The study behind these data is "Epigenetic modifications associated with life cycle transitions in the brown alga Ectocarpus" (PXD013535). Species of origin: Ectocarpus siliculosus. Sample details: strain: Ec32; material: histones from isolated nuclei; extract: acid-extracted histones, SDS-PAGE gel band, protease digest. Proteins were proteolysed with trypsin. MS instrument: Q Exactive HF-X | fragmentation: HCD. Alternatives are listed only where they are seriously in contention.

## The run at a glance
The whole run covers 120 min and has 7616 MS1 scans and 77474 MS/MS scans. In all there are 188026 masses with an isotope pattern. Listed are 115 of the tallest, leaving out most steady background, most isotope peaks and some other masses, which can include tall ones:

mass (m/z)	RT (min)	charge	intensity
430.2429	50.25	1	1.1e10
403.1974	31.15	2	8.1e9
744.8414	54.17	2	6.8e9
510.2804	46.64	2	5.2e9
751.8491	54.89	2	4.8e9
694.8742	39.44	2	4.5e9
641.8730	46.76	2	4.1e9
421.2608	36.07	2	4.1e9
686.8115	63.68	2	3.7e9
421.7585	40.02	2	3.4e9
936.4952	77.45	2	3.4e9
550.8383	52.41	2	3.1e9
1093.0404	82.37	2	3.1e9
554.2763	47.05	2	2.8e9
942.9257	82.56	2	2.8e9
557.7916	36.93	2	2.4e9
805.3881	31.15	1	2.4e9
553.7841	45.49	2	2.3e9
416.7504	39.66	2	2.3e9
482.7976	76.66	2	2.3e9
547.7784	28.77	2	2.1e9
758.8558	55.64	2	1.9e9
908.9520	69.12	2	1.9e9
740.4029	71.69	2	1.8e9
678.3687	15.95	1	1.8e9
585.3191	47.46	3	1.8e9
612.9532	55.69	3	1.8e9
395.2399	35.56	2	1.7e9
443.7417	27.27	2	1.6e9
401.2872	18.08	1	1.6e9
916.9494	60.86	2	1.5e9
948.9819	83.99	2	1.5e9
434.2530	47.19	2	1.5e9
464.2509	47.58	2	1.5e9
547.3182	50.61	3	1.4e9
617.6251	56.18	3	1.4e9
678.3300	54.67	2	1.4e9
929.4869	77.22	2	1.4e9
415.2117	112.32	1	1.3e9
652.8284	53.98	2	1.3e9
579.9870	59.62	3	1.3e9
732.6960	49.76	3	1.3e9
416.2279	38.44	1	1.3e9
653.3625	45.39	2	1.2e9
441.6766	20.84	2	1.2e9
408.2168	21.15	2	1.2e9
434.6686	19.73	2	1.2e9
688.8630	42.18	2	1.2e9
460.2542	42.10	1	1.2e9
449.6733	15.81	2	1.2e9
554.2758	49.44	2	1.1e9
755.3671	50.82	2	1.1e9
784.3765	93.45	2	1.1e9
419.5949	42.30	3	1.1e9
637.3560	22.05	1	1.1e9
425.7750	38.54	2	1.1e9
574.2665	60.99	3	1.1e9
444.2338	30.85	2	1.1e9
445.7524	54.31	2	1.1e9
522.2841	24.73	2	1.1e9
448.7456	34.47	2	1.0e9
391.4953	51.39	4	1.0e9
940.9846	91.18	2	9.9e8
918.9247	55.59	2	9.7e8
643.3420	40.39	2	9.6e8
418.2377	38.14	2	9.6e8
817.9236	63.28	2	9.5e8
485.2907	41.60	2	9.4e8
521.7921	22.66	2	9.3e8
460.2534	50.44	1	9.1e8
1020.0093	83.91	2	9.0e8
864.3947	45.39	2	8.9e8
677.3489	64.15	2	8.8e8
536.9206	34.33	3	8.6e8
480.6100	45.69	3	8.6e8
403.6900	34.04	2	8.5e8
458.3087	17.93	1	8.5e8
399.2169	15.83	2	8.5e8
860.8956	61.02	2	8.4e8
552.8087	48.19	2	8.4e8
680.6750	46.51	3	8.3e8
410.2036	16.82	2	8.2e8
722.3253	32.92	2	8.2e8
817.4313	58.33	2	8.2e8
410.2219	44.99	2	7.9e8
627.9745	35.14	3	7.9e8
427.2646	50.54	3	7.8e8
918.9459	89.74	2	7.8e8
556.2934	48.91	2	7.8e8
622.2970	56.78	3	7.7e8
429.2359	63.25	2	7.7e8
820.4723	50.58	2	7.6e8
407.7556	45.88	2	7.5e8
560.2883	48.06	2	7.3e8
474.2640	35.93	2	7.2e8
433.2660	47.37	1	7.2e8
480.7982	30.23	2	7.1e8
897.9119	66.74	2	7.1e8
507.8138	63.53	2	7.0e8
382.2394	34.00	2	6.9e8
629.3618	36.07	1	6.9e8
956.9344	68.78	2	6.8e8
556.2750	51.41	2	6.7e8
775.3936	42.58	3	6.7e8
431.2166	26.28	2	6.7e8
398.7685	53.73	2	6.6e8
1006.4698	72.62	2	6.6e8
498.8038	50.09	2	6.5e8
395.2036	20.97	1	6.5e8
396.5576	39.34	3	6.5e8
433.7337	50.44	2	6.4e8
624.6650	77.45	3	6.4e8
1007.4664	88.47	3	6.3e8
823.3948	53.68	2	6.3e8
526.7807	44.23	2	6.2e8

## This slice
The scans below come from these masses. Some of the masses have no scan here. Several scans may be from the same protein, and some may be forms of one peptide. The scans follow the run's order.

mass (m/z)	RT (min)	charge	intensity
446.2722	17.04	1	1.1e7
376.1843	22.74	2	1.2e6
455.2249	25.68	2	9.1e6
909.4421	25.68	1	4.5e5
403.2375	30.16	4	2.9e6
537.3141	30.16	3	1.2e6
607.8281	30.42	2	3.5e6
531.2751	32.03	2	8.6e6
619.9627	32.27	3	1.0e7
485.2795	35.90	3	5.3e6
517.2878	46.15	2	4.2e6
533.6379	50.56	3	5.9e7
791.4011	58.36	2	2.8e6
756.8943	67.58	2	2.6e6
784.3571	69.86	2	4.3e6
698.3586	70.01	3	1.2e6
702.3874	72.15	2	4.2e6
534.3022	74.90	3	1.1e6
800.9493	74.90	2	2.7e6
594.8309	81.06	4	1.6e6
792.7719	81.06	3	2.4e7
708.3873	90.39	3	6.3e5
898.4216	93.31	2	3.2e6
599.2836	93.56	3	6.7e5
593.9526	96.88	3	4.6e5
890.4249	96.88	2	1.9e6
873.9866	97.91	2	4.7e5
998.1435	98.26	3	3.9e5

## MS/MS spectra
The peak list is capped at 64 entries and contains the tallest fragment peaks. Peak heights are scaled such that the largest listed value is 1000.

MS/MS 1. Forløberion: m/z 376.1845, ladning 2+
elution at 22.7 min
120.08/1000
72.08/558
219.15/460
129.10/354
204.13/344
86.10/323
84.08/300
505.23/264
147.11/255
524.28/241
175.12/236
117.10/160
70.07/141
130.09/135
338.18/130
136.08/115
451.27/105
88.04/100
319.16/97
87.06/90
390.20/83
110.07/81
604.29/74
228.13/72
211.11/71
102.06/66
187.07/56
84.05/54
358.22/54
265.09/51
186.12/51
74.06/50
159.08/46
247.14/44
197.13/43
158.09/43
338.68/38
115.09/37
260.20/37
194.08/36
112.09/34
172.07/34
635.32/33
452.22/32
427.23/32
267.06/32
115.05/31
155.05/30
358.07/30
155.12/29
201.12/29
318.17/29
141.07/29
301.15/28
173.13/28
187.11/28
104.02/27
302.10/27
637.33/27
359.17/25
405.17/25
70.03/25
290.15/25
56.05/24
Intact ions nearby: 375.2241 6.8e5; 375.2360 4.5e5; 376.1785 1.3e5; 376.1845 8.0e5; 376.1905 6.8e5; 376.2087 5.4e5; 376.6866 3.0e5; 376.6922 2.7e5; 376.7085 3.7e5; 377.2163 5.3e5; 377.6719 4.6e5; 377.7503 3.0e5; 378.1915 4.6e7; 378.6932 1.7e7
First choice: FVDADGK
Confidence: 0.99
Alternatives: none in contention
Fragment matches: 72.08 (V immonium); 84.08 (K-NH3 immonium); 88.04 (D immonium); 120.08 (F immonium); 129.10 (y1-H2O); 130.09 (y1-NH3); 147.11 (y1); 159.08 (DA-CO internal); 186.12 (y2-H2O); 187.07 (DA internal); 187.11 (y2-NH3); 204.13 (y2); 219.15 (a2); 247.14 (b2); 301.15 (y3-H2O); 302.10 (DAD internal); 319.16 (y3); 390.20 (y4); 505.23 (y5); 604.29 (y6)

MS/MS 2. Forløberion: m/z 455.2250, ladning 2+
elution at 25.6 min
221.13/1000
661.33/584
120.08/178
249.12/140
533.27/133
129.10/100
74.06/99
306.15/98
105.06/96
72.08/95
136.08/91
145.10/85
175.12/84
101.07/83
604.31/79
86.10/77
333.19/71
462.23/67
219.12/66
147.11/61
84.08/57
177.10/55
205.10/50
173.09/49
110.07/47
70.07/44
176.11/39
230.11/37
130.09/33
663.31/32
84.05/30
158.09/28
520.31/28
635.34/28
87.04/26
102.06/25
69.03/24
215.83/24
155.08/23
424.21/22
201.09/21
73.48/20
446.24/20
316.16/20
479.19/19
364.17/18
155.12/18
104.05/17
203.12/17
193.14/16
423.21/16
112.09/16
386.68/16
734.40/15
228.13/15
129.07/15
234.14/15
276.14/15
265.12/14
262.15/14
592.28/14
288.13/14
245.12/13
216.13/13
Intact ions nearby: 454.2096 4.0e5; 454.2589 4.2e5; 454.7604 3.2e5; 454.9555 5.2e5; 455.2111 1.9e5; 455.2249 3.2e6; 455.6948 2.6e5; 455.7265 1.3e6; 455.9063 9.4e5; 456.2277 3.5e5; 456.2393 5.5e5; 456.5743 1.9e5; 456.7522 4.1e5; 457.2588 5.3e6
First choice: TFGAAEASR
Confidence: 0.99
Alternatives: none in contention
Fragment matches: 74.06 (a1); 84.05 (E-H2O immonium); 101.07 (GA-CO internal); 102.06 (E immonium); 112.09 (R-NH3 immonium); 120.08 (F immonium); 129.07 (GA internal); 158.09 (y1-NH3); 173.09 (AE-CO internal); 175.12 (y1); 177.10 (FG-CO internal); 201.09 (AE internal); 205.10 (FG internal); 221.13 (a2); 245.12 (y2-NH3); 249.12 (b2); 262.15 (y2); 276.14 (FGA internal); 288.13 (b3-H2O); 306.15 (b3); 316.16 (y3-NH3); 333.19 (y3); 462.23 (y4); 533.27 (y5); 604.31 (y6); 661.33 (y7)
Likely interfering peptide: M[Oxidation]VAIDGC[Carbamidomethyl]K [z=2] - 147.11 (y1); 364.17 (y3); 479.19 (y4); 592.28 (y5); 663.31 (y6)

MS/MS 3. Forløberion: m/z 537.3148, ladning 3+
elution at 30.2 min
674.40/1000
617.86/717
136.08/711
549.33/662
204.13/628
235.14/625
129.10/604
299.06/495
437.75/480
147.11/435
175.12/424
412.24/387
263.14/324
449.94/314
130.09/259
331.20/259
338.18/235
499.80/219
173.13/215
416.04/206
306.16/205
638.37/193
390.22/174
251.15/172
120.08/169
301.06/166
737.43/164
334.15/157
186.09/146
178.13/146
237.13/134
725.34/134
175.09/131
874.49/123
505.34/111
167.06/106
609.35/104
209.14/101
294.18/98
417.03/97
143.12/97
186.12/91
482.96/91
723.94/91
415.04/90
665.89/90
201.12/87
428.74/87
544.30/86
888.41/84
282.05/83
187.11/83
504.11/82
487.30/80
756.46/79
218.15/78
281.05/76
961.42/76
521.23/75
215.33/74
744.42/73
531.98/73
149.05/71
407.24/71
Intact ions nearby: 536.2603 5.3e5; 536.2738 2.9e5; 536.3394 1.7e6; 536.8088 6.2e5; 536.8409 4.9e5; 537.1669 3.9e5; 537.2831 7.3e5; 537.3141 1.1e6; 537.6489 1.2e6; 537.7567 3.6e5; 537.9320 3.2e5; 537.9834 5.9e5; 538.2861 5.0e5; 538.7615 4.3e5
First choice: YVLHVQINRPSKR
Confidence: 0.98
Alternatives: none in contention
Fragment matches: 136.08 (Y immonium); 175.12 (y1); 235.14 (a2); 263.14 (b2); 412.24 (y10+++); 449.94 (y11+++); 482.96 (y12+++); 487.30 (y4); 499.80 (y8++); 549.33 (y9++); 609.35 (y10-NH3++); 617.86 (y10++); 665.89 (y11-NH3++); 674.40 (y11++); 723.94 (y12++)

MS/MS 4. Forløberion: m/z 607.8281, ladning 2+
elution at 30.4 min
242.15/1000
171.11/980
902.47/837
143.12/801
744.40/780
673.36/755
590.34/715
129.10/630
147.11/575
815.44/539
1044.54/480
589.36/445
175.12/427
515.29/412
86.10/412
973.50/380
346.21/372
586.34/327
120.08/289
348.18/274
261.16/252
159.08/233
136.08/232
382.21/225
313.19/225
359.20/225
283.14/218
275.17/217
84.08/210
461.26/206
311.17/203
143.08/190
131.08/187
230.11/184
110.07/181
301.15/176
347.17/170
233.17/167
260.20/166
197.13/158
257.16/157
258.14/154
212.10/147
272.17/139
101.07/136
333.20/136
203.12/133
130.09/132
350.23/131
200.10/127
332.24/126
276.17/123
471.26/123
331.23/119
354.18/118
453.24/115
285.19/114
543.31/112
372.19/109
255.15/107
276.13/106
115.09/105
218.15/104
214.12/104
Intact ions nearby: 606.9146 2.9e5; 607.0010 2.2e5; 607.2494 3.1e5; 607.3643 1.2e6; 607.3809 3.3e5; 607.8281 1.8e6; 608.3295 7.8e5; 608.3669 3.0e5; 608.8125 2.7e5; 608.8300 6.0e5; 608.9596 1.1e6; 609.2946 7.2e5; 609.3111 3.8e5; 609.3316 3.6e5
First choice: AVAASAASAGVSPR
Confidence: 0.99
Alternatives: none in contention
Fragment matches: 115.09 (AA-CO internal); 131.08 (AS-CO internal); 143.08 (AA internal); 143.12 (a2); 159.08 (AS internal); 171.11 (b2); 175.12 (y1); 212.10 (AAS-H2O internal); 230.11 (AAS internal); 242.15 (b3); 255.15 (y2-NH3); 272.17 (y2); 285.19 (a4); 301.15 (AASA internal); 313.19 (b4); 359.20 (y3); 382.21 (b5-H2O); 453.24 (b6-H2O); 471.26 (b6); 515.29 (y5); 586.34 (y6); 673.36 (y7); 744.40 (y8); 815.44 (y9); 902.47 (y10); 973.50 (y11); 1044.54 (y12)

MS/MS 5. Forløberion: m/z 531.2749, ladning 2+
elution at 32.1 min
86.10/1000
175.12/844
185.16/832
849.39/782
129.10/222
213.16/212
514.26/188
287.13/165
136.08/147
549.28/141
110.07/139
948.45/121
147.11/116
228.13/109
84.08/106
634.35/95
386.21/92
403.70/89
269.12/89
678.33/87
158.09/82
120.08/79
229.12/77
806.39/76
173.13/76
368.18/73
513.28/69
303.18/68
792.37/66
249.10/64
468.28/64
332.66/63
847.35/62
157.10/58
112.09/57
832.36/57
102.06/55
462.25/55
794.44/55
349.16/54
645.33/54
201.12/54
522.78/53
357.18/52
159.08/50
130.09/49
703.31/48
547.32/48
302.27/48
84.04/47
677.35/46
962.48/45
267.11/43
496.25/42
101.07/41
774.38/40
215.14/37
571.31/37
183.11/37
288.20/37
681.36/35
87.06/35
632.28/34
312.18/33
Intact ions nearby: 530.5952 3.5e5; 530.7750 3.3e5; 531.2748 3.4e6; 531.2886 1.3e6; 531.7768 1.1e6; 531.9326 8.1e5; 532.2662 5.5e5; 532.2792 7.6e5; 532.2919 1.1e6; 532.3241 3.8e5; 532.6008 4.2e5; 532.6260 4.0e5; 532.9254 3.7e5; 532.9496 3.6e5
First choice: IVGNESLC[Propionamide]R
Confidence: 0.90
Alternatives: none in contention
Fragment matches: 84.04 (E-H2O immonium); 86.10 (L/I immonium); 87.06 (N immonium); 102.06 (E immonium); 112.09 (R-NH3 immonium); 129.10 (VG-CO internal); 157.10 (VG internal); 158.09 (y1-NH3); 173.13 (SL-CO internal); 175.12 (y1); 183.11 (SL-H2O internal); 185.16 (a2); 201.12 (SL internal); 213.16 (b2); 349.16 (y2); 462.25 (y3); 549.28 (y4); 678.33 (y5); 792.37 (y6); 832.36 (y7-NH3); 849.39 (y7); 948.45 (y8)

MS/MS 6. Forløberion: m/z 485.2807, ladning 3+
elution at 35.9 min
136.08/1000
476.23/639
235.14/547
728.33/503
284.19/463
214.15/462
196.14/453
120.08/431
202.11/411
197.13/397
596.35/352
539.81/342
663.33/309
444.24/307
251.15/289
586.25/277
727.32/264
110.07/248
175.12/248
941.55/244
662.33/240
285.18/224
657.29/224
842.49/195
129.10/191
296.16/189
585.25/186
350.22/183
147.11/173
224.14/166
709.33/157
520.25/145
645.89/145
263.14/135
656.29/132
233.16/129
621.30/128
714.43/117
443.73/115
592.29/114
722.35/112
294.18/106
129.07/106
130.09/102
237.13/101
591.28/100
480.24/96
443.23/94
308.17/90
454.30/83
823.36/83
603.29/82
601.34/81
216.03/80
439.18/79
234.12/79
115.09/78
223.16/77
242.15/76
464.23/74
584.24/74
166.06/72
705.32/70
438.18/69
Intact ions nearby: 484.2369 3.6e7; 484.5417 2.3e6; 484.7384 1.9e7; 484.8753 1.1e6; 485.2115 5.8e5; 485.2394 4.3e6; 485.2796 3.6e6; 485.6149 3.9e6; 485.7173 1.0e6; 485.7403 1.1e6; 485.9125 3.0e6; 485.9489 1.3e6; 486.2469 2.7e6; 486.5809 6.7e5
Compared with scan 3, the neutral mass is about 156.10 Da lighter. Recurring here: scan 3's b2. Moved by the same mass, divided by the ion's charge: that scan's y10++ to 539.81 (y9++ here), y11++ to 596.35 (y10++ here), y12++ to 645.89 (y11++ here).
First choice: YVLHVQINRPSK
Confidence: 0.99
Alternatives: none in contention
Fragment matches: 110.07 (H immonium); 129.10 (y1-H2O); 130.09 (y1-NH3); 136.08 (Y immonium); 147.11 (y1); 235.14 (a2); 263.14 (b2); 350.22 (VLH internal); 539.81 (y9++); 596.35 (y10++); 601.34 (y5); 645.89 (y11++); 714.43 (y6); 842.49 (y7); 941.55 (y8)

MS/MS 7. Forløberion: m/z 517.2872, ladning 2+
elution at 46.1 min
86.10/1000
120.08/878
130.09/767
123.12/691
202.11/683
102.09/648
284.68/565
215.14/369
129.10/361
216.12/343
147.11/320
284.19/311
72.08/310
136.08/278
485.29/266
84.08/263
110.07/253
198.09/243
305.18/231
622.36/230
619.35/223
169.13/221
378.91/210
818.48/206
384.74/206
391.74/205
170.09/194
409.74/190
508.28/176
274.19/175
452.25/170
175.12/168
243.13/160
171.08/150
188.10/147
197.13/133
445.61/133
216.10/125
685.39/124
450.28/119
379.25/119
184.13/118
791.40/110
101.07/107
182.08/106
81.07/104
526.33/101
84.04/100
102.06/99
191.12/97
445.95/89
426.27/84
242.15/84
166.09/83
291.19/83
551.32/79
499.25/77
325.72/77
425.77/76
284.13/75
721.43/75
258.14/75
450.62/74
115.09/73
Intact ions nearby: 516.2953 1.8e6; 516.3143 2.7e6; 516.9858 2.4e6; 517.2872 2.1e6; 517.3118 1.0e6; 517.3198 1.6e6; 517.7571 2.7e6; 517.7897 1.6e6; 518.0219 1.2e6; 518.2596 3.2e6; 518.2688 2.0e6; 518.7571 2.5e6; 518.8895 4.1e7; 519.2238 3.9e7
First choice: QSPVAVFGTK
Confidence: 0.99
Alternatives: none in contention
Fragment matches: 72.08 (V immonium); 84.04 (Q-NH3 immonium); 84.08 (K-NH3 immonium); 101.07 (a1); 120.08 (F immonium); 129.10 (y1-H2O); 130.09 (y1-NH3); 147.11 (y1); 188.10 (a2); 198.09 (b2-H2O); 216.10 (b2); 305.18 (y3); 409.74 (y8++); 452.25 (y4); 508.28 (p-H2O++); 551.32 (y5); 622.36 (y6); 721.43 (y7); 818.48 (y8)

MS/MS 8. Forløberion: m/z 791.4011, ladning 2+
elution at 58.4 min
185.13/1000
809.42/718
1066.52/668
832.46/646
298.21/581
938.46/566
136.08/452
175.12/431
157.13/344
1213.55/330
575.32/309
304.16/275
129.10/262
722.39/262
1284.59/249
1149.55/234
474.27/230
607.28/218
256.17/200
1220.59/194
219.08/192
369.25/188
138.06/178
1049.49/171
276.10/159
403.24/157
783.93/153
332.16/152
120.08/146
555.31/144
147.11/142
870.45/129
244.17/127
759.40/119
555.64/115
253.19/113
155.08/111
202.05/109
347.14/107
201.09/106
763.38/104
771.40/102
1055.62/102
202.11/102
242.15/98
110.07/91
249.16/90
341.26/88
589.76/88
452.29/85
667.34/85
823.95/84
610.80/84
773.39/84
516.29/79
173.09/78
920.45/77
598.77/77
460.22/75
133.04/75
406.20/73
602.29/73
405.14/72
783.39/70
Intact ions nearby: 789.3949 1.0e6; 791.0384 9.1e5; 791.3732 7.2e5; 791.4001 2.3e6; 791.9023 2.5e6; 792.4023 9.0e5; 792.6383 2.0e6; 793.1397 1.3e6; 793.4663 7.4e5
First choice: LALAM[Oxidation]QESFTAVER
Confidence: 0.99
Alternatives: none in contention
Fragment matches: 120.08 (F immonium); 155.08 (TA-H2O internal); 157.13 (a2); 173.09 (TA internal); 175.12 (y1); 185.13 (b2); 219.08 (AM[Oxidation] internal); 256.17 (ALA internal); 276.10 (M[Oxidation]Q internal); 298.21 (b3); 304.16 (y2); 332.16 (LAM[Oxidation] internal); 341.26 (a4); 347.14 (AM[Oxidation]Q internal); 369.25 (b4); 405.14 (M[Oxidation]QE internal); 452.29 (b5-CH4SO); 460.22 (LAM[Oxidation]Q internal); 474.27 (y4); 516.29 (b5); 575.32 (y5); 598.77 (y10-NH3++); 607.28 (y10++); 722.39 (y6); 759.40 (p-CH4SO++); 773.39 (b7); 809.42 (y7); 920.45 (y8-H2O); 938.46 (y8); 1049.49 (y9-NH3); 1066.52 (y9); 1149.55 (y10-CH4SO); 1213.55 (y10); 1220.59 (y11-CH4SO); 1284.59 (y11)

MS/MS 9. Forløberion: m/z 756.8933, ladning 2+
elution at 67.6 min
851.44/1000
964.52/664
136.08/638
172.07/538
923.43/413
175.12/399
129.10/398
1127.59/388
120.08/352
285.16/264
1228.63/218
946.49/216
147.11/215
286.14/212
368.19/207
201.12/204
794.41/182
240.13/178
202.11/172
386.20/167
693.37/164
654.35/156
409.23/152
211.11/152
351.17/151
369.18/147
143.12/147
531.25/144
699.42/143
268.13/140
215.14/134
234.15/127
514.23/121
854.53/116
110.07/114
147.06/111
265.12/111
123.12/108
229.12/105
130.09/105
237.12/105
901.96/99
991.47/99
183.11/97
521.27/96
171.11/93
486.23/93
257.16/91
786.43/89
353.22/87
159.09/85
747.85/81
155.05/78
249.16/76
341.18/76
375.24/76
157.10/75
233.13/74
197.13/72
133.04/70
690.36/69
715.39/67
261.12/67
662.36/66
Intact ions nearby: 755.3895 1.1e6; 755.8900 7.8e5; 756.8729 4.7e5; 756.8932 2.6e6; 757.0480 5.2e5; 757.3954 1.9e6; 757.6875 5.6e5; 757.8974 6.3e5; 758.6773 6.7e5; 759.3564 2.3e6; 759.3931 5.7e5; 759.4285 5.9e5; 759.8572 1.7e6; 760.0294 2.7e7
First choice: GNLTYLGTGNFSIR
Confidence: 0.99
Alternatives: none in contention
Fragment matches: 120.08 (F immonium); 136.08 (Y immonium); 143.12 (LG-CO internal); 155.05 (b2-NH3); 171.11 (LG internal); 172.07 (b2); 175.12 (y1); 183.11 (SI-H2O internal); 197.13 (LT-H2O internal); 201.12 (SI internal); 215.14 (LT internal); 237.12 (TY-CO internal); 257.16 (a3); 265.12 (TY internal); 268.13 (b3-NH3); 285.16 (b3); 368.19 (b4-H2O); 369.18 (b4-NH3); 375.24 (y3); 386.20 (b4); 531.25 (b5-H2O); 662.36 (b6); 693.37 (y6); 794.41 (y7); 851.44 (y8); 964.52 (y9); 1127.59 (y10); 1228.63 (y11)

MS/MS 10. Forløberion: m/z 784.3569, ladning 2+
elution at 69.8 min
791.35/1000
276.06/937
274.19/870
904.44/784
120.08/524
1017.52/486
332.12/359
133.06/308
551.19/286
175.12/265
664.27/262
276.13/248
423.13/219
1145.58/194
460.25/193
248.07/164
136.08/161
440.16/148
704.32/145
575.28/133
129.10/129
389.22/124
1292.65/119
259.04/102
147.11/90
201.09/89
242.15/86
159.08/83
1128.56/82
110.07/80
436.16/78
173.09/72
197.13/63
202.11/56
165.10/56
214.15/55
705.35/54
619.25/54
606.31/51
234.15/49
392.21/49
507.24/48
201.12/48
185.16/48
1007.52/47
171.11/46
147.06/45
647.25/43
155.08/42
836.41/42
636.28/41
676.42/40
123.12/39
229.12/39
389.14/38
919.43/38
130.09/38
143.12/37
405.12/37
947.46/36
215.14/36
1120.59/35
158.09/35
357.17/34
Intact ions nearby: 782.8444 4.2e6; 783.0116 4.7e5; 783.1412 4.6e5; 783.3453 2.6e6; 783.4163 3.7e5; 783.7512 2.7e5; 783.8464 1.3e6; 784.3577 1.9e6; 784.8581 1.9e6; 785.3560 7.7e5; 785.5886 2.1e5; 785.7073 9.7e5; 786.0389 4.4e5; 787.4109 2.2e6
First choice: DC[Carbamidomethyl]FQLISEDADVR
Confidence: 0.99
Alternatives: none in contention
Fragment matches: 120.08 (F immonium); 158.09 (y1-NH3); 175.12 (y1); 201.12 (IS internal); 214.15 (QL-CO internal); 242.15 (QL internal); 248.07 (a2); 274.19 (y2); 276.06 (b2); 276.13 (FQ internal); 389.22 (y3); 405.12 (b3-H2O); 423.13 (b3); 436.16 (C[Carbamidomethyl]FQ internal); 460.25 (y4); 551.19 (b4); 575.28 (y5); 636.28 (a5); 647.25 (b5-NH3); 664.27 (b5); 704.32 (y6); 791.35 (y7); 904.44 (y8); 1017.52 (y9); 1128.56 (y10-NH3); 1145.58 (y10); 1292.65 (y11)

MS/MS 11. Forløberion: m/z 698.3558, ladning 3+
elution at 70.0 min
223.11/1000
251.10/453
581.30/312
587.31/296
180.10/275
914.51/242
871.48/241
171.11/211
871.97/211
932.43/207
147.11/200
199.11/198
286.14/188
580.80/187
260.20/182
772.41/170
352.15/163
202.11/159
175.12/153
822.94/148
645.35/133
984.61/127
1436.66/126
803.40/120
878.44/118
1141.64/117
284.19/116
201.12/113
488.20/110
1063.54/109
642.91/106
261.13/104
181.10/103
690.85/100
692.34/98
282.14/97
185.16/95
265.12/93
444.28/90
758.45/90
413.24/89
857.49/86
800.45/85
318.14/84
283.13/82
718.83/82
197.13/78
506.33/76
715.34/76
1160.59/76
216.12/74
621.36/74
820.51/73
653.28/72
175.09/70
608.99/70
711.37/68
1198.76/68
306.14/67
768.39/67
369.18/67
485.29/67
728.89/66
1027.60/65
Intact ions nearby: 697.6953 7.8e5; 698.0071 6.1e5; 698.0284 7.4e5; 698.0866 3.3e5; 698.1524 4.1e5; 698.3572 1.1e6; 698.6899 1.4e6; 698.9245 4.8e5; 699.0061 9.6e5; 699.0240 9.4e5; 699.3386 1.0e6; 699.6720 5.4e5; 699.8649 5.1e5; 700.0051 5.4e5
First choice: SYTPTSSDINLGHVDFVIK
Confidence: 0.99
Alternatives: none in contention
Fragment matches: 147.11 (y1); 223.11 (a2); 251.10 (b2); 260.20 (y2); 286.14 (PTS internal); 352.15 (b3); 488.20 (PTSSD internal); 506.33 (y4); 621.36 (y5); 728.89 (y13++); 772.41 (y14++); 822.94 (y15++); 857.49 (y7); 914.51 (y8); 1027.60 (y9); 1141.64 (y10)

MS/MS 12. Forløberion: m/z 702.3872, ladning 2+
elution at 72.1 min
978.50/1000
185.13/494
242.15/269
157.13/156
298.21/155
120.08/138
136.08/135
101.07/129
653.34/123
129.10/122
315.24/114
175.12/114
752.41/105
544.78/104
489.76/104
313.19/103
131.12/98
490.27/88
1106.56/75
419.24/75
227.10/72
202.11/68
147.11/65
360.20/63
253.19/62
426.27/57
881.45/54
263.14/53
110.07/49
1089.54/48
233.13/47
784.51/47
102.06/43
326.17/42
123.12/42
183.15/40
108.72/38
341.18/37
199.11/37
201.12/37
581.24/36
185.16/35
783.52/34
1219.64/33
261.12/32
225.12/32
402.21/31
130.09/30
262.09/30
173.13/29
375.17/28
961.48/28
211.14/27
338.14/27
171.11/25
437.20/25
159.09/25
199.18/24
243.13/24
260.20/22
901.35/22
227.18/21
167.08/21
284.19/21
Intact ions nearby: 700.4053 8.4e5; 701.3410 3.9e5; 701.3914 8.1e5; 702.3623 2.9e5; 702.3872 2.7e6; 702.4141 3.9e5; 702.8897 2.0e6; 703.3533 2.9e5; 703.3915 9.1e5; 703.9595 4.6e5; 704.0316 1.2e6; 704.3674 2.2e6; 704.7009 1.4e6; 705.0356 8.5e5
First choice: IALQPEVYAPFR
Confidence: 0.99
Alternatives: none in contention
Fragment matches: 101.07 (Q immonium); 102.06 (E immonium); 120.08 (F immonium); 136.08 (Y immonium); 157.13 (a2); 175.12 (y1); 185.13 (b2); 199.11 (PE-CO internal); 227.10 (PE internal); 242.15 (LQ internal); 263.14 (VY internal); 298.21 (b3); 313.19 (ALQ internal); 326.17 (PEV internal); 402.21 (y3-NH3); 419.24 (y3); 426.27 (b4); 489.76 (y8++); 490.27 (y4); 544.78 (y9-H2O++); 653.34 (y5); 752.41 (y6); 881.45 (y7); 961.48 (y8-NH3); 978.50 (y8); 1089.54 (y9-NH3); 1106.56 (y9); 1219.64 (y10)

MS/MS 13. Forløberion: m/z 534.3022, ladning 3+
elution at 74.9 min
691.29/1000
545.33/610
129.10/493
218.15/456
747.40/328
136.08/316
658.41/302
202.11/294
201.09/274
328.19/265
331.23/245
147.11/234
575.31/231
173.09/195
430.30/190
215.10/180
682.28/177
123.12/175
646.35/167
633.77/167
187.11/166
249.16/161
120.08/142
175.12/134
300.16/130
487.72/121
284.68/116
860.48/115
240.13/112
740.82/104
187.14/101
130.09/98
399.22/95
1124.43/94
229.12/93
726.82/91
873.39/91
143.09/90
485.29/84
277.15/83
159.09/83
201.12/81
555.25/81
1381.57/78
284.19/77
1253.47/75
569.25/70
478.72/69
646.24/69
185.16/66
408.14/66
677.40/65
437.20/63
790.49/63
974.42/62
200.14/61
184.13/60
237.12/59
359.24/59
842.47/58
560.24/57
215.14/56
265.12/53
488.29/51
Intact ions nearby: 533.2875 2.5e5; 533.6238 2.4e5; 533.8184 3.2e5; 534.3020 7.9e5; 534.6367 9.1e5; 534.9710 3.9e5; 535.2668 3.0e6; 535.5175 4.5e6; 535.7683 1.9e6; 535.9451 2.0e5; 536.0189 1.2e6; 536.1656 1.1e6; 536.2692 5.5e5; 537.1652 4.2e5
First choice: AEVVAASILTASEIAR
Confidence: 0.99
Alternatives: none in contention
Fragment matches: 173.09 (a2); 175.12 (y1); 201.09 (b2); 300.16 (b3); 359.24 (y3); 399.22 (b4); 575.31 (y5); 646.35 (y6); 747.40 (y7); 842.47 (y8-H2O); 860.48 (y8)

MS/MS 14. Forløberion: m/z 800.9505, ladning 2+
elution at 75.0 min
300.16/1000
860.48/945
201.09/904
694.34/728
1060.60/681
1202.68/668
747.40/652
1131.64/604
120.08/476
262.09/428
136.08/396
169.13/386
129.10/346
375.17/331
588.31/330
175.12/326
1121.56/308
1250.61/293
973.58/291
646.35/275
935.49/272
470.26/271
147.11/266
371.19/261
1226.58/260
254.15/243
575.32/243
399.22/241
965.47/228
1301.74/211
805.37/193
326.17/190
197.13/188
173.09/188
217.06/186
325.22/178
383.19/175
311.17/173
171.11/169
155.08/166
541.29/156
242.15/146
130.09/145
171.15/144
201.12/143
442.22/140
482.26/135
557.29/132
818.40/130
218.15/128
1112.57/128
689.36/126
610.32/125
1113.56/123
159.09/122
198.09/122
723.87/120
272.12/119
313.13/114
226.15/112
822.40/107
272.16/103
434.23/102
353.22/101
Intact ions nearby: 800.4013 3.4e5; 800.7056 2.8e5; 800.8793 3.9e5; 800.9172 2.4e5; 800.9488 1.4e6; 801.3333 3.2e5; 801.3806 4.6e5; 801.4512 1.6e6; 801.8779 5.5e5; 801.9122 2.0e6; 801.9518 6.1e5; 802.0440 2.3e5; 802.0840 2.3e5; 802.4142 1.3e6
The same neutral mass as scan 13, at another charge and at about the same time. Recurring here: that scan's b2, b3, b4, y1, y5, y6, y7 and y8.
First choice: AEVVAASILTASEIAR
Confidence: 0.99
Alternatives: none in contention
Fragment matches: 171.11 (VA internal); 173.09 (a2); 175.12 (y1); 201.09 (b2); 242.15 (VAA internal); 272.16 (a3); 300.16 (b3); 399.22 (b4); 470.26 (b5); 541.29 (b6); 575.32 (y5); 610.32 (b7-H2O); 646.35 (y6); 747.40 (y7); 860.48 (y8); 973.58 (y9); 1060.60 (y10); 1131.64 (y11); 1202.68 (y12); 1301.74 (y13)
Likely interfering peptide: VGPVEWLQPYTDAK [z=2] - 147.11 (y1); 218.15 (y2); 254.15 (b3); 353.22 (b4); 434.23 (y4); 694.34 (y6); 822.40 (y7); 1121.56 (y9); 1250.61 (y10)

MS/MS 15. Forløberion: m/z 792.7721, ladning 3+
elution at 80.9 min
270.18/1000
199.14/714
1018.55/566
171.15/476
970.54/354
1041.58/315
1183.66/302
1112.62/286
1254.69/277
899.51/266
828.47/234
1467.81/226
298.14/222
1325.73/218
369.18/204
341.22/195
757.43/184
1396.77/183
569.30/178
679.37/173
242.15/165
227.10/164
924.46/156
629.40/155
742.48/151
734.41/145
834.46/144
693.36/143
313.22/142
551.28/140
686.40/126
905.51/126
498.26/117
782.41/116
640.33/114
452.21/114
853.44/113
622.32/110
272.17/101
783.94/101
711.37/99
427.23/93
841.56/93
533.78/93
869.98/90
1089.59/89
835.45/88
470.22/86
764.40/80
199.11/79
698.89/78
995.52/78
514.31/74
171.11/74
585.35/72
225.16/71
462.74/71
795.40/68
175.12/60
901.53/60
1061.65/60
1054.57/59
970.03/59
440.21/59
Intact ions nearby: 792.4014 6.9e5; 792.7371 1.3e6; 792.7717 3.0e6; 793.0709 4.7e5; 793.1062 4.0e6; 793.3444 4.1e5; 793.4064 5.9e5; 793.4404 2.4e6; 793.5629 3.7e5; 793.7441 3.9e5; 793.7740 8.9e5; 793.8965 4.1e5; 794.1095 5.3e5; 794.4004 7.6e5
First choice: VVAAPEAATVAAAAAAAAAAATAGGKPR
Confidence: 0.99
Alternatives: none in contention
Fragment matches: 171.11 (VA internal); 171.15 (a2); 175.12 (y1); 199.11 (PE-CO internal); 199.14 (b2); 227.10 (PE internal); 242.15 (VAA internal); 270.18 (b3); 272.17 (y2); 298.14 (APE internal); 313.22 (a4); 341.22 (b4); 369.18 (AAPE internal); 470.22 (PEAAT internal); 514.31 (y5); 569.30 (PEAATV internal); 585.35 (y6); 686.40 (y7); 698.89 (y17++); 734.41 (y18++); 757.43 (y8); 783.94 (y19++); 828.47 (y9); 834.46 (y20++); 869.98 (y21++); 899.51 (y10); 905.51 (y22++); 970.03 (y23++); 970.54 (y11); 1018.55 (y24++); 1041.58 (y12); 1089.59 (y26++); 1112.62 (y13); 1183.66 (y14); 1254.69 (y15); 1325.73 (y16); 1396.77 (y17); 1467.81 (y18)

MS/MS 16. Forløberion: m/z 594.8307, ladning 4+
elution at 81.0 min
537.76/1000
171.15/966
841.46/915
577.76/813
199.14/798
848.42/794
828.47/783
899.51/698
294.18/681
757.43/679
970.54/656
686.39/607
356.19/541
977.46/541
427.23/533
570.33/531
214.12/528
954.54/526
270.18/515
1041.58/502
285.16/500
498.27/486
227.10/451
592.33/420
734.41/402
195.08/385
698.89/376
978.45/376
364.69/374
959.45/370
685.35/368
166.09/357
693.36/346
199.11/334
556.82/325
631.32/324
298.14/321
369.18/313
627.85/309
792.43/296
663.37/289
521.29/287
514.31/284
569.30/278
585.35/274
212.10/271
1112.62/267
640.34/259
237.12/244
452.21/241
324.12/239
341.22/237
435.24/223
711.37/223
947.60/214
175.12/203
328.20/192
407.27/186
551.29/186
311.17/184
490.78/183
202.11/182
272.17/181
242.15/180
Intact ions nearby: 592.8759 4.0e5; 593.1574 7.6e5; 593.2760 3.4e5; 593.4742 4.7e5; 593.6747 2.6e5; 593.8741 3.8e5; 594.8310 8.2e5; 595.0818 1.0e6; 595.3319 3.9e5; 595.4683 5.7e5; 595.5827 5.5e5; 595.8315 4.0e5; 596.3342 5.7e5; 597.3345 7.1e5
Same neutral mass as scan 15, in a different charge state and at about the same time. Shared peaks include scan 15's y8, y9, y10, y11, y12, y13, y17++ and y18++.
First choice: VVAAPEAATVAAAAAAAAAAATAGGKPR
Confidence: 0.99
Alternatives: none in contention
Fragment matches: 171.15 (a2); 175.12 (y1); 199.14 (b2); 214.12 (AAA internal); 242.15 (VAA internal); 270.18 (b3); 272.17 (y2); 285.16 (AAAA internal); 298.14 (APE internal); 341.22 (b4); 369.18 (AAPE internal); 514.31 (y5); 521.29 (y12++); 556.82 (y13++); 585.35 (y6); 592.33 (y14++); 627.85 (y15++); 663.37 (y16++); 686.39 (y7); 698.89 (y17++); 734.41 (y18++); 757.43 (y8); 792.43 (b9-H2O); 828.47 (y9); 899.51 (y10); 970.54 (y11); 1041.58 (y12); 1112.62 (y13)

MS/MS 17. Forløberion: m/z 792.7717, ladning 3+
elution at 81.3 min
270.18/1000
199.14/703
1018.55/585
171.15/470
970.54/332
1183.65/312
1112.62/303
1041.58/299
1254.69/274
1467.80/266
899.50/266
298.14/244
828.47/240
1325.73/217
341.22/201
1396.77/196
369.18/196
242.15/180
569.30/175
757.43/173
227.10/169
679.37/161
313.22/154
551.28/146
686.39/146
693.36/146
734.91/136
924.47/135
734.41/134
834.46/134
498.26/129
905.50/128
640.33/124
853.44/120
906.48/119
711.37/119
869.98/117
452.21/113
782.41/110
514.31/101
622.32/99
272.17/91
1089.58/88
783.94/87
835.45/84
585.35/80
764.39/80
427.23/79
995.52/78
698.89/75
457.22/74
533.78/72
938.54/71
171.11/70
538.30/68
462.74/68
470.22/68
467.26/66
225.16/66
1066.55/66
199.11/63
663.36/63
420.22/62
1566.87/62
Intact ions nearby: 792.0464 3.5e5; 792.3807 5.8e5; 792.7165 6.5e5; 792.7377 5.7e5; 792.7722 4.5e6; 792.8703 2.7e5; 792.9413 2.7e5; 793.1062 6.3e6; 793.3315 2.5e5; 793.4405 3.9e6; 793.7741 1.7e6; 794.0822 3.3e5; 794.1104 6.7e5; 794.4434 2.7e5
The same neutral mass as scan 16, in a different charge state and at about the same time. The peaks in common include scan 16's y9, y10, y11, y12, y13, y16++, y17++ and y18++.
First choice: VVAAPEAATVAAAAAAAAAAATAGGKPR
Confidence: 0.99
Alternatives: none in contention
Fragment matches: 171.11 (VA internal); 171.15 (a2); 199.11 (PE-CO internal); 199.14 (b2); 227.10 (PE internal); 242.15 (VAA internal); 270.18 (b3); 272.17 (y2); 298.14 (APE internal); 313.22 (a4); 341.22 (b4); 369.18 (AAPE internal); 470.22 (PEAAT internal); 514.31 (y5); 569.30 (PEAATV internal); 585.35 (y6); 663.36 (y16++); 686.39 (y7); 698.89 (y17++); 734.41 (y18++); 734.91 (y18++ isotope); 757.43 (y8); 783.94 (y19++); 828.47 (y9); 834.46 (y20++); 869.98 (y21++); 899.50 (y10); 905.50 (y22++); 970.54 (y11); 1018.55 (y24++); 1041.58 (y12); 1089.58 (y26++); 1112.62 (y13); 1183.65 (y14); 1254.69 (y15); 1325.73 (y16); 1396.77 (y17); 1467.80 (y18); 1566.87 (y19)

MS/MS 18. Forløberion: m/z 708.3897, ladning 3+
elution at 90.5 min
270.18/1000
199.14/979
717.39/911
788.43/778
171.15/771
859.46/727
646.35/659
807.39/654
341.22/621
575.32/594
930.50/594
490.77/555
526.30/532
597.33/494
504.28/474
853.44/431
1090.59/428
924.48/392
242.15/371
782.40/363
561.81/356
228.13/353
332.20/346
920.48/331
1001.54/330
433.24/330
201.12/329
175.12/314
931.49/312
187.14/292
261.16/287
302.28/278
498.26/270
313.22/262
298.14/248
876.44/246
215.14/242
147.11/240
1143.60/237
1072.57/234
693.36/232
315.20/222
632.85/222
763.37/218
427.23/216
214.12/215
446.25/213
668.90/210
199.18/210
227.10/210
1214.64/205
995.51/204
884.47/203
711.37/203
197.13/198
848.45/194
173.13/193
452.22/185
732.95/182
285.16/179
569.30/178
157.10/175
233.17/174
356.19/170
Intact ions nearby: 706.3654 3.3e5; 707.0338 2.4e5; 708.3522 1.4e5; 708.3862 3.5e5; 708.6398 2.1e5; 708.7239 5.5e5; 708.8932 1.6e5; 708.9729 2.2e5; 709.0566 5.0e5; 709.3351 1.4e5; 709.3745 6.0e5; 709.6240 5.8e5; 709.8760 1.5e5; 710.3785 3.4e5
Relative to scan 17, this peptide measures about 253.15 Da lighter. Recurring here: that scan's b2, b3 and b4. Shifted by that mass: that scan's y5 to 261.16 (y3 here), y6 to 332.20 (y4 here), y7 to 433.24 (y5 here), y8 to 504.28 (y6 here), y9 to 575.32 (y7 here).
First choice: VVAAPEAATVAAAAAAAAAAATAGGK
Confidence: 0.99
Alternatives: none in contention
Fragment matches: 147.11 (y1); 171.15 (a2); 173.13 (TV-CO internal); 199.14 (b2); 201.12 (TV internal); 214.12 (AAA internal); 227.10 (PE internal); 242.15 (VAA internal); 261.16 (y3); 270.18 (b3); 285.16 (AAAA internal); 298.14 (APE internal); 313.22 (a4); 332.20 (y4); 341.22 (b4); 433.24 (y5); 504.28 (y6); 575.32 (y7); 646.35 (y8); 717.39 (y9); 788.43 (y10); 859.46 (y11); 930.50 (y12); 1001.54 (y13); 1072.57 (y14); 1143.60 (y15); 1214.64 (y16)

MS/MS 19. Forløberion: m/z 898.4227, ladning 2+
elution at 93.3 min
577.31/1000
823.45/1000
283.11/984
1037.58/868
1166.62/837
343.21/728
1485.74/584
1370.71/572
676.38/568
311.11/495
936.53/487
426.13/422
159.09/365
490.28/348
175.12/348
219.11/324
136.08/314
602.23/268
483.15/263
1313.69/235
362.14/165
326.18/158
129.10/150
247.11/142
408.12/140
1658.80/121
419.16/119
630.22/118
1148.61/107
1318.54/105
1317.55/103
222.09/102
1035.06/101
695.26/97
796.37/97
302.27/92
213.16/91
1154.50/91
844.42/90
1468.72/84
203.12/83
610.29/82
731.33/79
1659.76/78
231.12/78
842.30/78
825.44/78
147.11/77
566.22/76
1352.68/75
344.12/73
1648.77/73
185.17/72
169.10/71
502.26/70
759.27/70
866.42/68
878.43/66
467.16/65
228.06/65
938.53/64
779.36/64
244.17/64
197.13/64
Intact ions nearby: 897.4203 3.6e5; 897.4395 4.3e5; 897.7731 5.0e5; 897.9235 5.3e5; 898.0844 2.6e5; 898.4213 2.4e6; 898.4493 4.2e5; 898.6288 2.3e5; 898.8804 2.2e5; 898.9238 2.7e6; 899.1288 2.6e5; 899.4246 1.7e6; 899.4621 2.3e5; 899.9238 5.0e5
First choice: M[Oxidation]YDGFETLFVSFPAR
Confidence: 0.99
Alternatives: none in contention
Fragment matches: 136.08 (Y immonium); 169.10 (PA internal); 175.12 (y1); 247.11 (b2-CH4SO); 283.11 (a2); 311.11 (b2); 326.18 (y3-NH3); 343.21 (y3); 362.14 (b3-CH4SO); 408.12 (b3-H2O); 419.16 (b4-CH4SO); 426.13 (b3); 483.15 (b4); 490.28 (y4); 566.22 (b5-CH4SO); 577.31 (y5); 602.23 (a5); 630.22 (b5); 676.38 (y6); 695.26 (b6-CH4SO); 759.27 (b6); 823.45 (y7); 842.30 (b7-H2O); 866.42 (p-CH4SO++); 936.53 (y8); 1037.58 (y9); 1148.61 (y10-H2O); 1166.62 (y10); 1313.69 (y11); 1370.71 (y12); 1468.72 (y13-NH3); 1485.74 (y13)

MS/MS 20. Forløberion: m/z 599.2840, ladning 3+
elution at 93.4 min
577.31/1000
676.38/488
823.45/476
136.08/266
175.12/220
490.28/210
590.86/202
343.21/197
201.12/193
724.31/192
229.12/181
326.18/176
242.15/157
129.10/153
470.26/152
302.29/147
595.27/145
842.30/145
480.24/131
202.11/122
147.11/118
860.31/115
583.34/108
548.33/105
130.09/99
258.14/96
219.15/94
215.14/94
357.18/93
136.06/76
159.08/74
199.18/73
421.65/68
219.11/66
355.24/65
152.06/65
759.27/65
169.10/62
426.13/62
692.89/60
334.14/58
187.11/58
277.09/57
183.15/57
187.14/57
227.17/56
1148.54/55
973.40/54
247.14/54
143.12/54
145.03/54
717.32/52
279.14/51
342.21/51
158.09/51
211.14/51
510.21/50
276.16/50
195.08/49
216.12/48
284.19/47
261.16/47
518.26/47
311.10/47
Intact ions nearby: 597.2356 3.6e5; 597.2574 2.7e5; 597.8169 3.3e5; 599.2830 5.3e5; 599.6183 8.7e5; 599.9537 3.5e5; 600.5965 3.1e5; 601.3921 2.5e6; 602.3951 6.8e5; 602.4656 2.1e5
Same neutral mass as scan 19, in a different charge state and at about the same time. The peaks in common include that scan's b3, b6, y1, y3, y4, y5, y6 and y7.
First choice: M[Oxidation]YDGFETLFVSFPAR
Confidence: 0.99
Alternatives: none in contention
Fragment matches: 136.08 (Y immonium); 158.09 (y1-NH3); 169.10 (PA internal); 175.12 (y1); 187.11 (VS internal); 187.14 (TL-CO internal); 215.14 (TL internal); 219.15 (FV-CO internal); 247.14 (FV internal); 261.16 (LF internal); 311.10 (b2); 326.18 (y3-NH3); 334.14 (GFE internal); 343.21 (y3); 426.13 (b3); 490.28 (y4); 577.31 (y5); 676.38 (y6); 759.27 (b6); 823.45 (y7); 842.30 (b7-H2O); 860.31 (b7); 973.40 (b8)

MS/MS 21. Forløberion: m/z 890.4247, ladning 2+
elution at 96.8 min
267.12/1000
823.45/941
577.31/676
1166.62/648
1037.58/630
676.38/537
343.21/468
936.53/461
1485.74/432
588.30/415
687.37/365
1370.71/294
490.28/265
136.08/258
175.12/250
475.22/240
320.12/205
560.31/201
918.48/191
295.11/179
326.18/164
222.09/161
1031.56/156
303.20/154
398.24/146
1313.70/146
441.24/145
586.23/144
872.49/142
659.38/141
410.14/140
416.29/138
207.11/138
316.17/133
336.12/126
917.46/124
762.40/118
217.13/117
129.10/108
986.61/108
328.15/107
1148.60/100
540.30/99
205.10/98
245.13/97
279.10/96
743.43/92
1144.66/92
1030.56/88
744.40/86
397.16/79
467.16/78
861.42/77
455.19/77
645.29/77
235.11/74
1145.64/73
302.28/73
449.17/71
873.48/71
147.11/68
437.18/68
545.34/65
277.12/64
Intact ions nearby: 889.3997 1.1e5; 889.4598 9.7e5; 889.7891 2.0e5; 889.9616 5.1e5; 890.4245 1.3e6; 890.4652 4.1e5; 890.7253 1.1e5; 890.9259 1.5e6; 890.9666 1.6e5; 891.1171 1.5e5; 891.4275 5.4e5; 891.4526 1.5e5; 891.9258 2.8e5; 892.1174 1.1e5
Compared with scan 20, this peptide measures about 16.00 Da lighter. Shared peaks include that scan's y1, y3, y4, y5, y6 and y7. Shifted by that mass: scan 20's b2 to 295.11, b3 to 410.14.
First choice: MYDGFETLFVSFPAR
Confidence: 0.99
Alternatives: none in contention
Fragment matches: 136.08 (Y immonium); 175.12 (y1); 205.10 (GF internal); 207.11 (SF-CO internal); 217.13 (FP-CO internal); 235.11 (SF internal); 245.13 (FP internal); 267.12 (a2); 277.12 (FE internal); 279.10 (YD internal); 295.11 (b2); 316.17 (FPA internal); 320.12 (DGF internal); 326.18 (y3-NH3); 336.12 (YDG internal); 343.21 (y3); 410.14 (b3); 449.17 (DGFE internal); 467.16 (b4); 490.28 (y4); 577.31 (y5); 676.38 (y6); 823.45 (y7); 936.53 (y8); 1037.58 (y9); 1148.60 (y10-H2O); 1166.62 (y10); 1313.70 (y11); 1370.71 (y12); 1485.74 (y13)

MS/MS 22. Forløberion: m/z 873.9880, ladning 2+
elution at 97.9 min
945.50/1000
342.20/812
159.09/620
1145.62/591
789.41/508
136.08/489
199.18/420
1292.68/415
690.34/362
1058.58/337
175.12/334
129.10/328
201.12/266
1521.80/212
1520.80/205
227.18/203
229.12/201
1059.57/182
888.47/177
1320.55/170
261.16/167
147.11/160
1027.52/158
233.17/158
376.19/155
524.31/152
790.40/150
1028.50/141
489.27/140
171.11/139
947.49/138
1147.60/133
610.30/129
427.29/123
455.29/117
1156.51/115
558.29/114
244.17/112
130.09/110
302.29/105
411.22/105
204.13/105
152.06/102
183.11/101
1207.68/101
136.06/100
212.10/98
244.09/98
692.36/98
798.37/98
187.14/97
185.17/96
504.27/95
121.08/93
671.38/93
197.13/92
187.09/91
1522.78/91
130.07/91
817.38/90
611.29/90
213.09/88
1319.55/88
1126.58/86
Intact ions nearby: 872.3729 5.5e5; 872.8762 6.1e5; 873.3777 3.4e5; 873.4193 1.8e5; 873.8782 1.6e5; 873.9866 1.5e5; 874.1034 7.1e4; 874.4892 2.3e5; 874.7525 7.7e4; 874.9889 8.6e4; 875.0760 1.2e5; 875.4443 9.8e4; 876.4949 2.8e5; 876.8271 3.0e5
First choice: IIDLFSLGVVGEEVTR
Confidence: 0.99
Alternatives: none in contention
Fragment matches: 171.11 (LG internal); 175.12 (y1); 183.11 (SL-H2O internal); 199.18 (a2); 201.12 (SL internal); 227.18 (b2); 229.12 (ID internal); 233.17 (LF-CO internal); 261.16 (LF internal); 342.20 (b3); 376.19 (DLF internal); 427.29 (a4); 455.29 (b4); 489.27 (IDLF internal); 504.27 (y4); 671.38 (b6-H2O); 690.34 (y6); 789.41 (y7); 888.47 (y8); 945.50 (y9); 1058.58 (y10); 1145.62 (y11); 1292.68 (y12); 1520.80 (y14); 1521.80 (y14 isotope)

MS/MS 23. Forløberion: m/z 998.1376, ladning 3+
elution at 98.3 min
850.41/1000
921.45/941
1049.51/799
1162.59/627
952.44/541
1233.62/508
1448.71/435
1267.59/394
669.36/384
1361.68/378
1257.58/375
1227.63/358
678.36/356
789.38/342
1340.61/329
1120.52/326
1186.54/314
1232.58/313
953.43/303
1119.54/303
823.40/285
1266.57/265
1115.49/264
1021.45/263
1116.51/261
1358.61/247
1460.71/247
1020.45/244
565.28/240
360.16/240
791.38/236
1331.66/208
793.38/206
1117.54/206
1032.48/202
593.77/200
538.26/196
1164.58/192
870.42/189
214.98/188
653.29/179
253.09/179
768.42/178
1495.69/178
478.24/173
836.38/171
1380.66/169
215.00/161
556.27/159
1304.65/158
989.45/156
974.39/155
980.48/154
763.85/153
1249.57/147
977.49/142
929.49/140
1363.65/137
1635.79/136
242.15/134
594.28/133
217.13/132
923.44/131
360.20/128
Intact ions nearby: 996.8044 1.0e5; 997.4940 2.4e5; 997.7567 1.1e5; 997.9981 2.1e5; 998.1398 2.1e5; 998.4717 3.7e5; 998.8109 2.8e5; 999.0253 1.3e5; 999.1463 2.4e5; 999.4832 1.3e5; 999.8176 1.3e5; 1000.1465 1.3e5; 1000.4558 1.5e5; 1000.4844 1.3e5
First choice: DHSVVDGLEYAATWSGAALQAGDLSTAMR
Confidence: 0.99
Alternatives: none in contention
Fragment matches: 242.15 (LQ internal); 253.09 (b2); 478.24 (y4); 538.26 (b5); 565.28 (y5); 593.77 (b11++); 653.29 (b6); 678.36 (y6); 763.85 (b14-H2O++); 793.38 (y7); 823.40 (b8); 850.41 (y8); 921.45 (y9); 952.44 (b9); 1032.48 (y10-NH3); 1049.51 (y10); 1115.49 (b10); 1162.59 (y11); 1186.54 (b11); 1233.62 (y12); 1249.57 (b25-NH3++); 1257.58 (b12); 1304.65 (y13); 1340.61 (b13-H2O); 1358.61 (b13); 1361.68 (y14); 1448.71 (y15)

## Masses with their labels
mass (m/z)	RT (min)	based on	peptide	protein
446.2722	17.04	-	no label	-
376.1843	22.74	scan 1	FVDADGK	NADH-cytochrome b5 reductase (D7FNE6)
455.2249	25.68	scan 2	TFGAAEASR	Peroxisomal enoyl-coenzyme A hydratase (D8LBQ0)
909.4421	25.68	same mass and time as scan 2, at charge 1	TFGAAEASR	Peroxisomal enoyl-coenzyme A hydratase (D8LBQ0)
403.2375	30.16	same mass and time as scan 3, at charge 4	YVLHVQINRPSKR	Peroxisomal enoyl-coenzyme A hydratase (D8LBQ0)
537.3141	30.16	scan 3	YVLHVQINRPSKR	Peroxisomal enoyl-coenzyme A hydratase (D8LBQ0)
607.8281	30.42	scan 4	AVAASAASAGVSPR	Peroxisomal enoyl-coenzyme A hydratase (D8LBQ0)
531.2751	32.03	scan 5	IVGNESLC[Propionamide]R	Peroxisomal enoyl-coenzyme A hydratase (D8LBQ0)
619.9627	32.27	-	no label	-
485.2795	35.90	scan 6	YVLHVQINRPSK	Peroxisomal enoyl-coenzyme A hydratase (D8LBQ0)
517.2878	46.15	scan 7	QSPVAVFGTK	Peroxisomal enoyl-coenzyme A hydratase (D8LBQ0)
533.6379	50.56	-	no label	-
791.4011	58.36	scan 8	LALAM[Oxidation]QESFTAVER	Peroxisomal enoyl-coenzyme A hydratase (D8LBQ0)
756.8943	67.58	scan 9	GNLTYLGTGNFSIR	NADH-cytochrome b5 reductase (D7FNE6)
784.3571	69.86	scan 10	DC[Carbamidomethyl]FQLISEDADVR	Peroxisomal enoyl-coenzyme A hydratase (D8LBQ0)
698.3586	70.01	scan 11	SYTPTSSDINLGHVDFVIK	NADH-cytochrome b5 reductase (D7FNE6)
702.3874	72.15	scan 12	IALQPEVYAPFR	NADH-cytochrome b5 reductase (D7FNE6)
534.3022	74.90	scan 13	AEVVAASILTASEIAR	Peroxisomal enoyl-coenzyme A hydratase (D8LBQ0)
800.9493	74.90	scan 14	AEVVAASILTASEIAR	Peroxisomal enoyl-coenzyme A hydratase (D8LBQ0)
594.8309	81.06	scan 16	VVAAPEAATVAAAAAAAAAAATAGGKPR	Peroxisomal enoyl-coenzyme A hydratase (D8LBQ0)
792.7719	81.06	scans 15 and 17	VVAAPEAATVAAAAAAAAAAATAGGKPR	Peroxisomal enoyl-coenzyme A hydratase (D8LBQ0)
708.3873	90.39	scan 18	VVAAPEAATVAAAAAAAAAAATAGGK	Peroxisomal enoyl-coenzyme A hydratase (D8LBQ0)
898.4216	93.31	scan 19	M[Oxidation]YDGFETLFVSFPAR	Peroxisomal enoyl-coenzyme A hydratase (D8LBQ0)
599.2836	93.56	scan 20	M[Oxidation]YDGFETLFVSFPAR	Peroxisomal enoyl-coenzyme A hydratase (D8LBQ0)
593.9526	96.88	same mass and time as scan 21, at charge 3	MYDGFETLFVSFPAR	Peroxisomal enoyl-coenzyme A hydratase (D8LBQ0)
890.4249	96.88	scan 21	MYDGFETLFVSFPAR	Peroxisomal enoyl-coenzyme A hydratase (D8LBQ0)
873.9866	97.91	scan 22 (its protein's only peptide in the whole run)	IIDLFSLGVVGEEVTR	Tyrosine kinase, EPH (Ephrin) receptor family (D7FZX4) (rests on one peptide)
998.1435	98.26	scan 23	DHSVVDGLEYAATWSGAALQAGDLSTAMR	Peroxisomal enoyl-coenzyme A hydratase (D8LBQ0)

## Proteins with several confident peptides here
- Scans 1, 9, 11 and 12: 4 peptides of NADH-cytochrome b5 reductase (Esi_0179_0058, D7FNE6). These scans cover residues 31-42, 79-85, 90-108 and 144-157 of its 293 residues.
- Scans 2, 3, 4, 5, 6, 7, 8, 10, 13, 14, 15, 16, 17, 18, 19, 20, 21 and 23: 13 peptides of Peroxisomal enoyl-coenzyme A hydratase (Esi_0000_0579, D8LBQ0). These scans cover residues 1-28, 41-53, 96-109, 166-174, 182-190, 197-238, 243-268 and 276-304 of its 333 residues.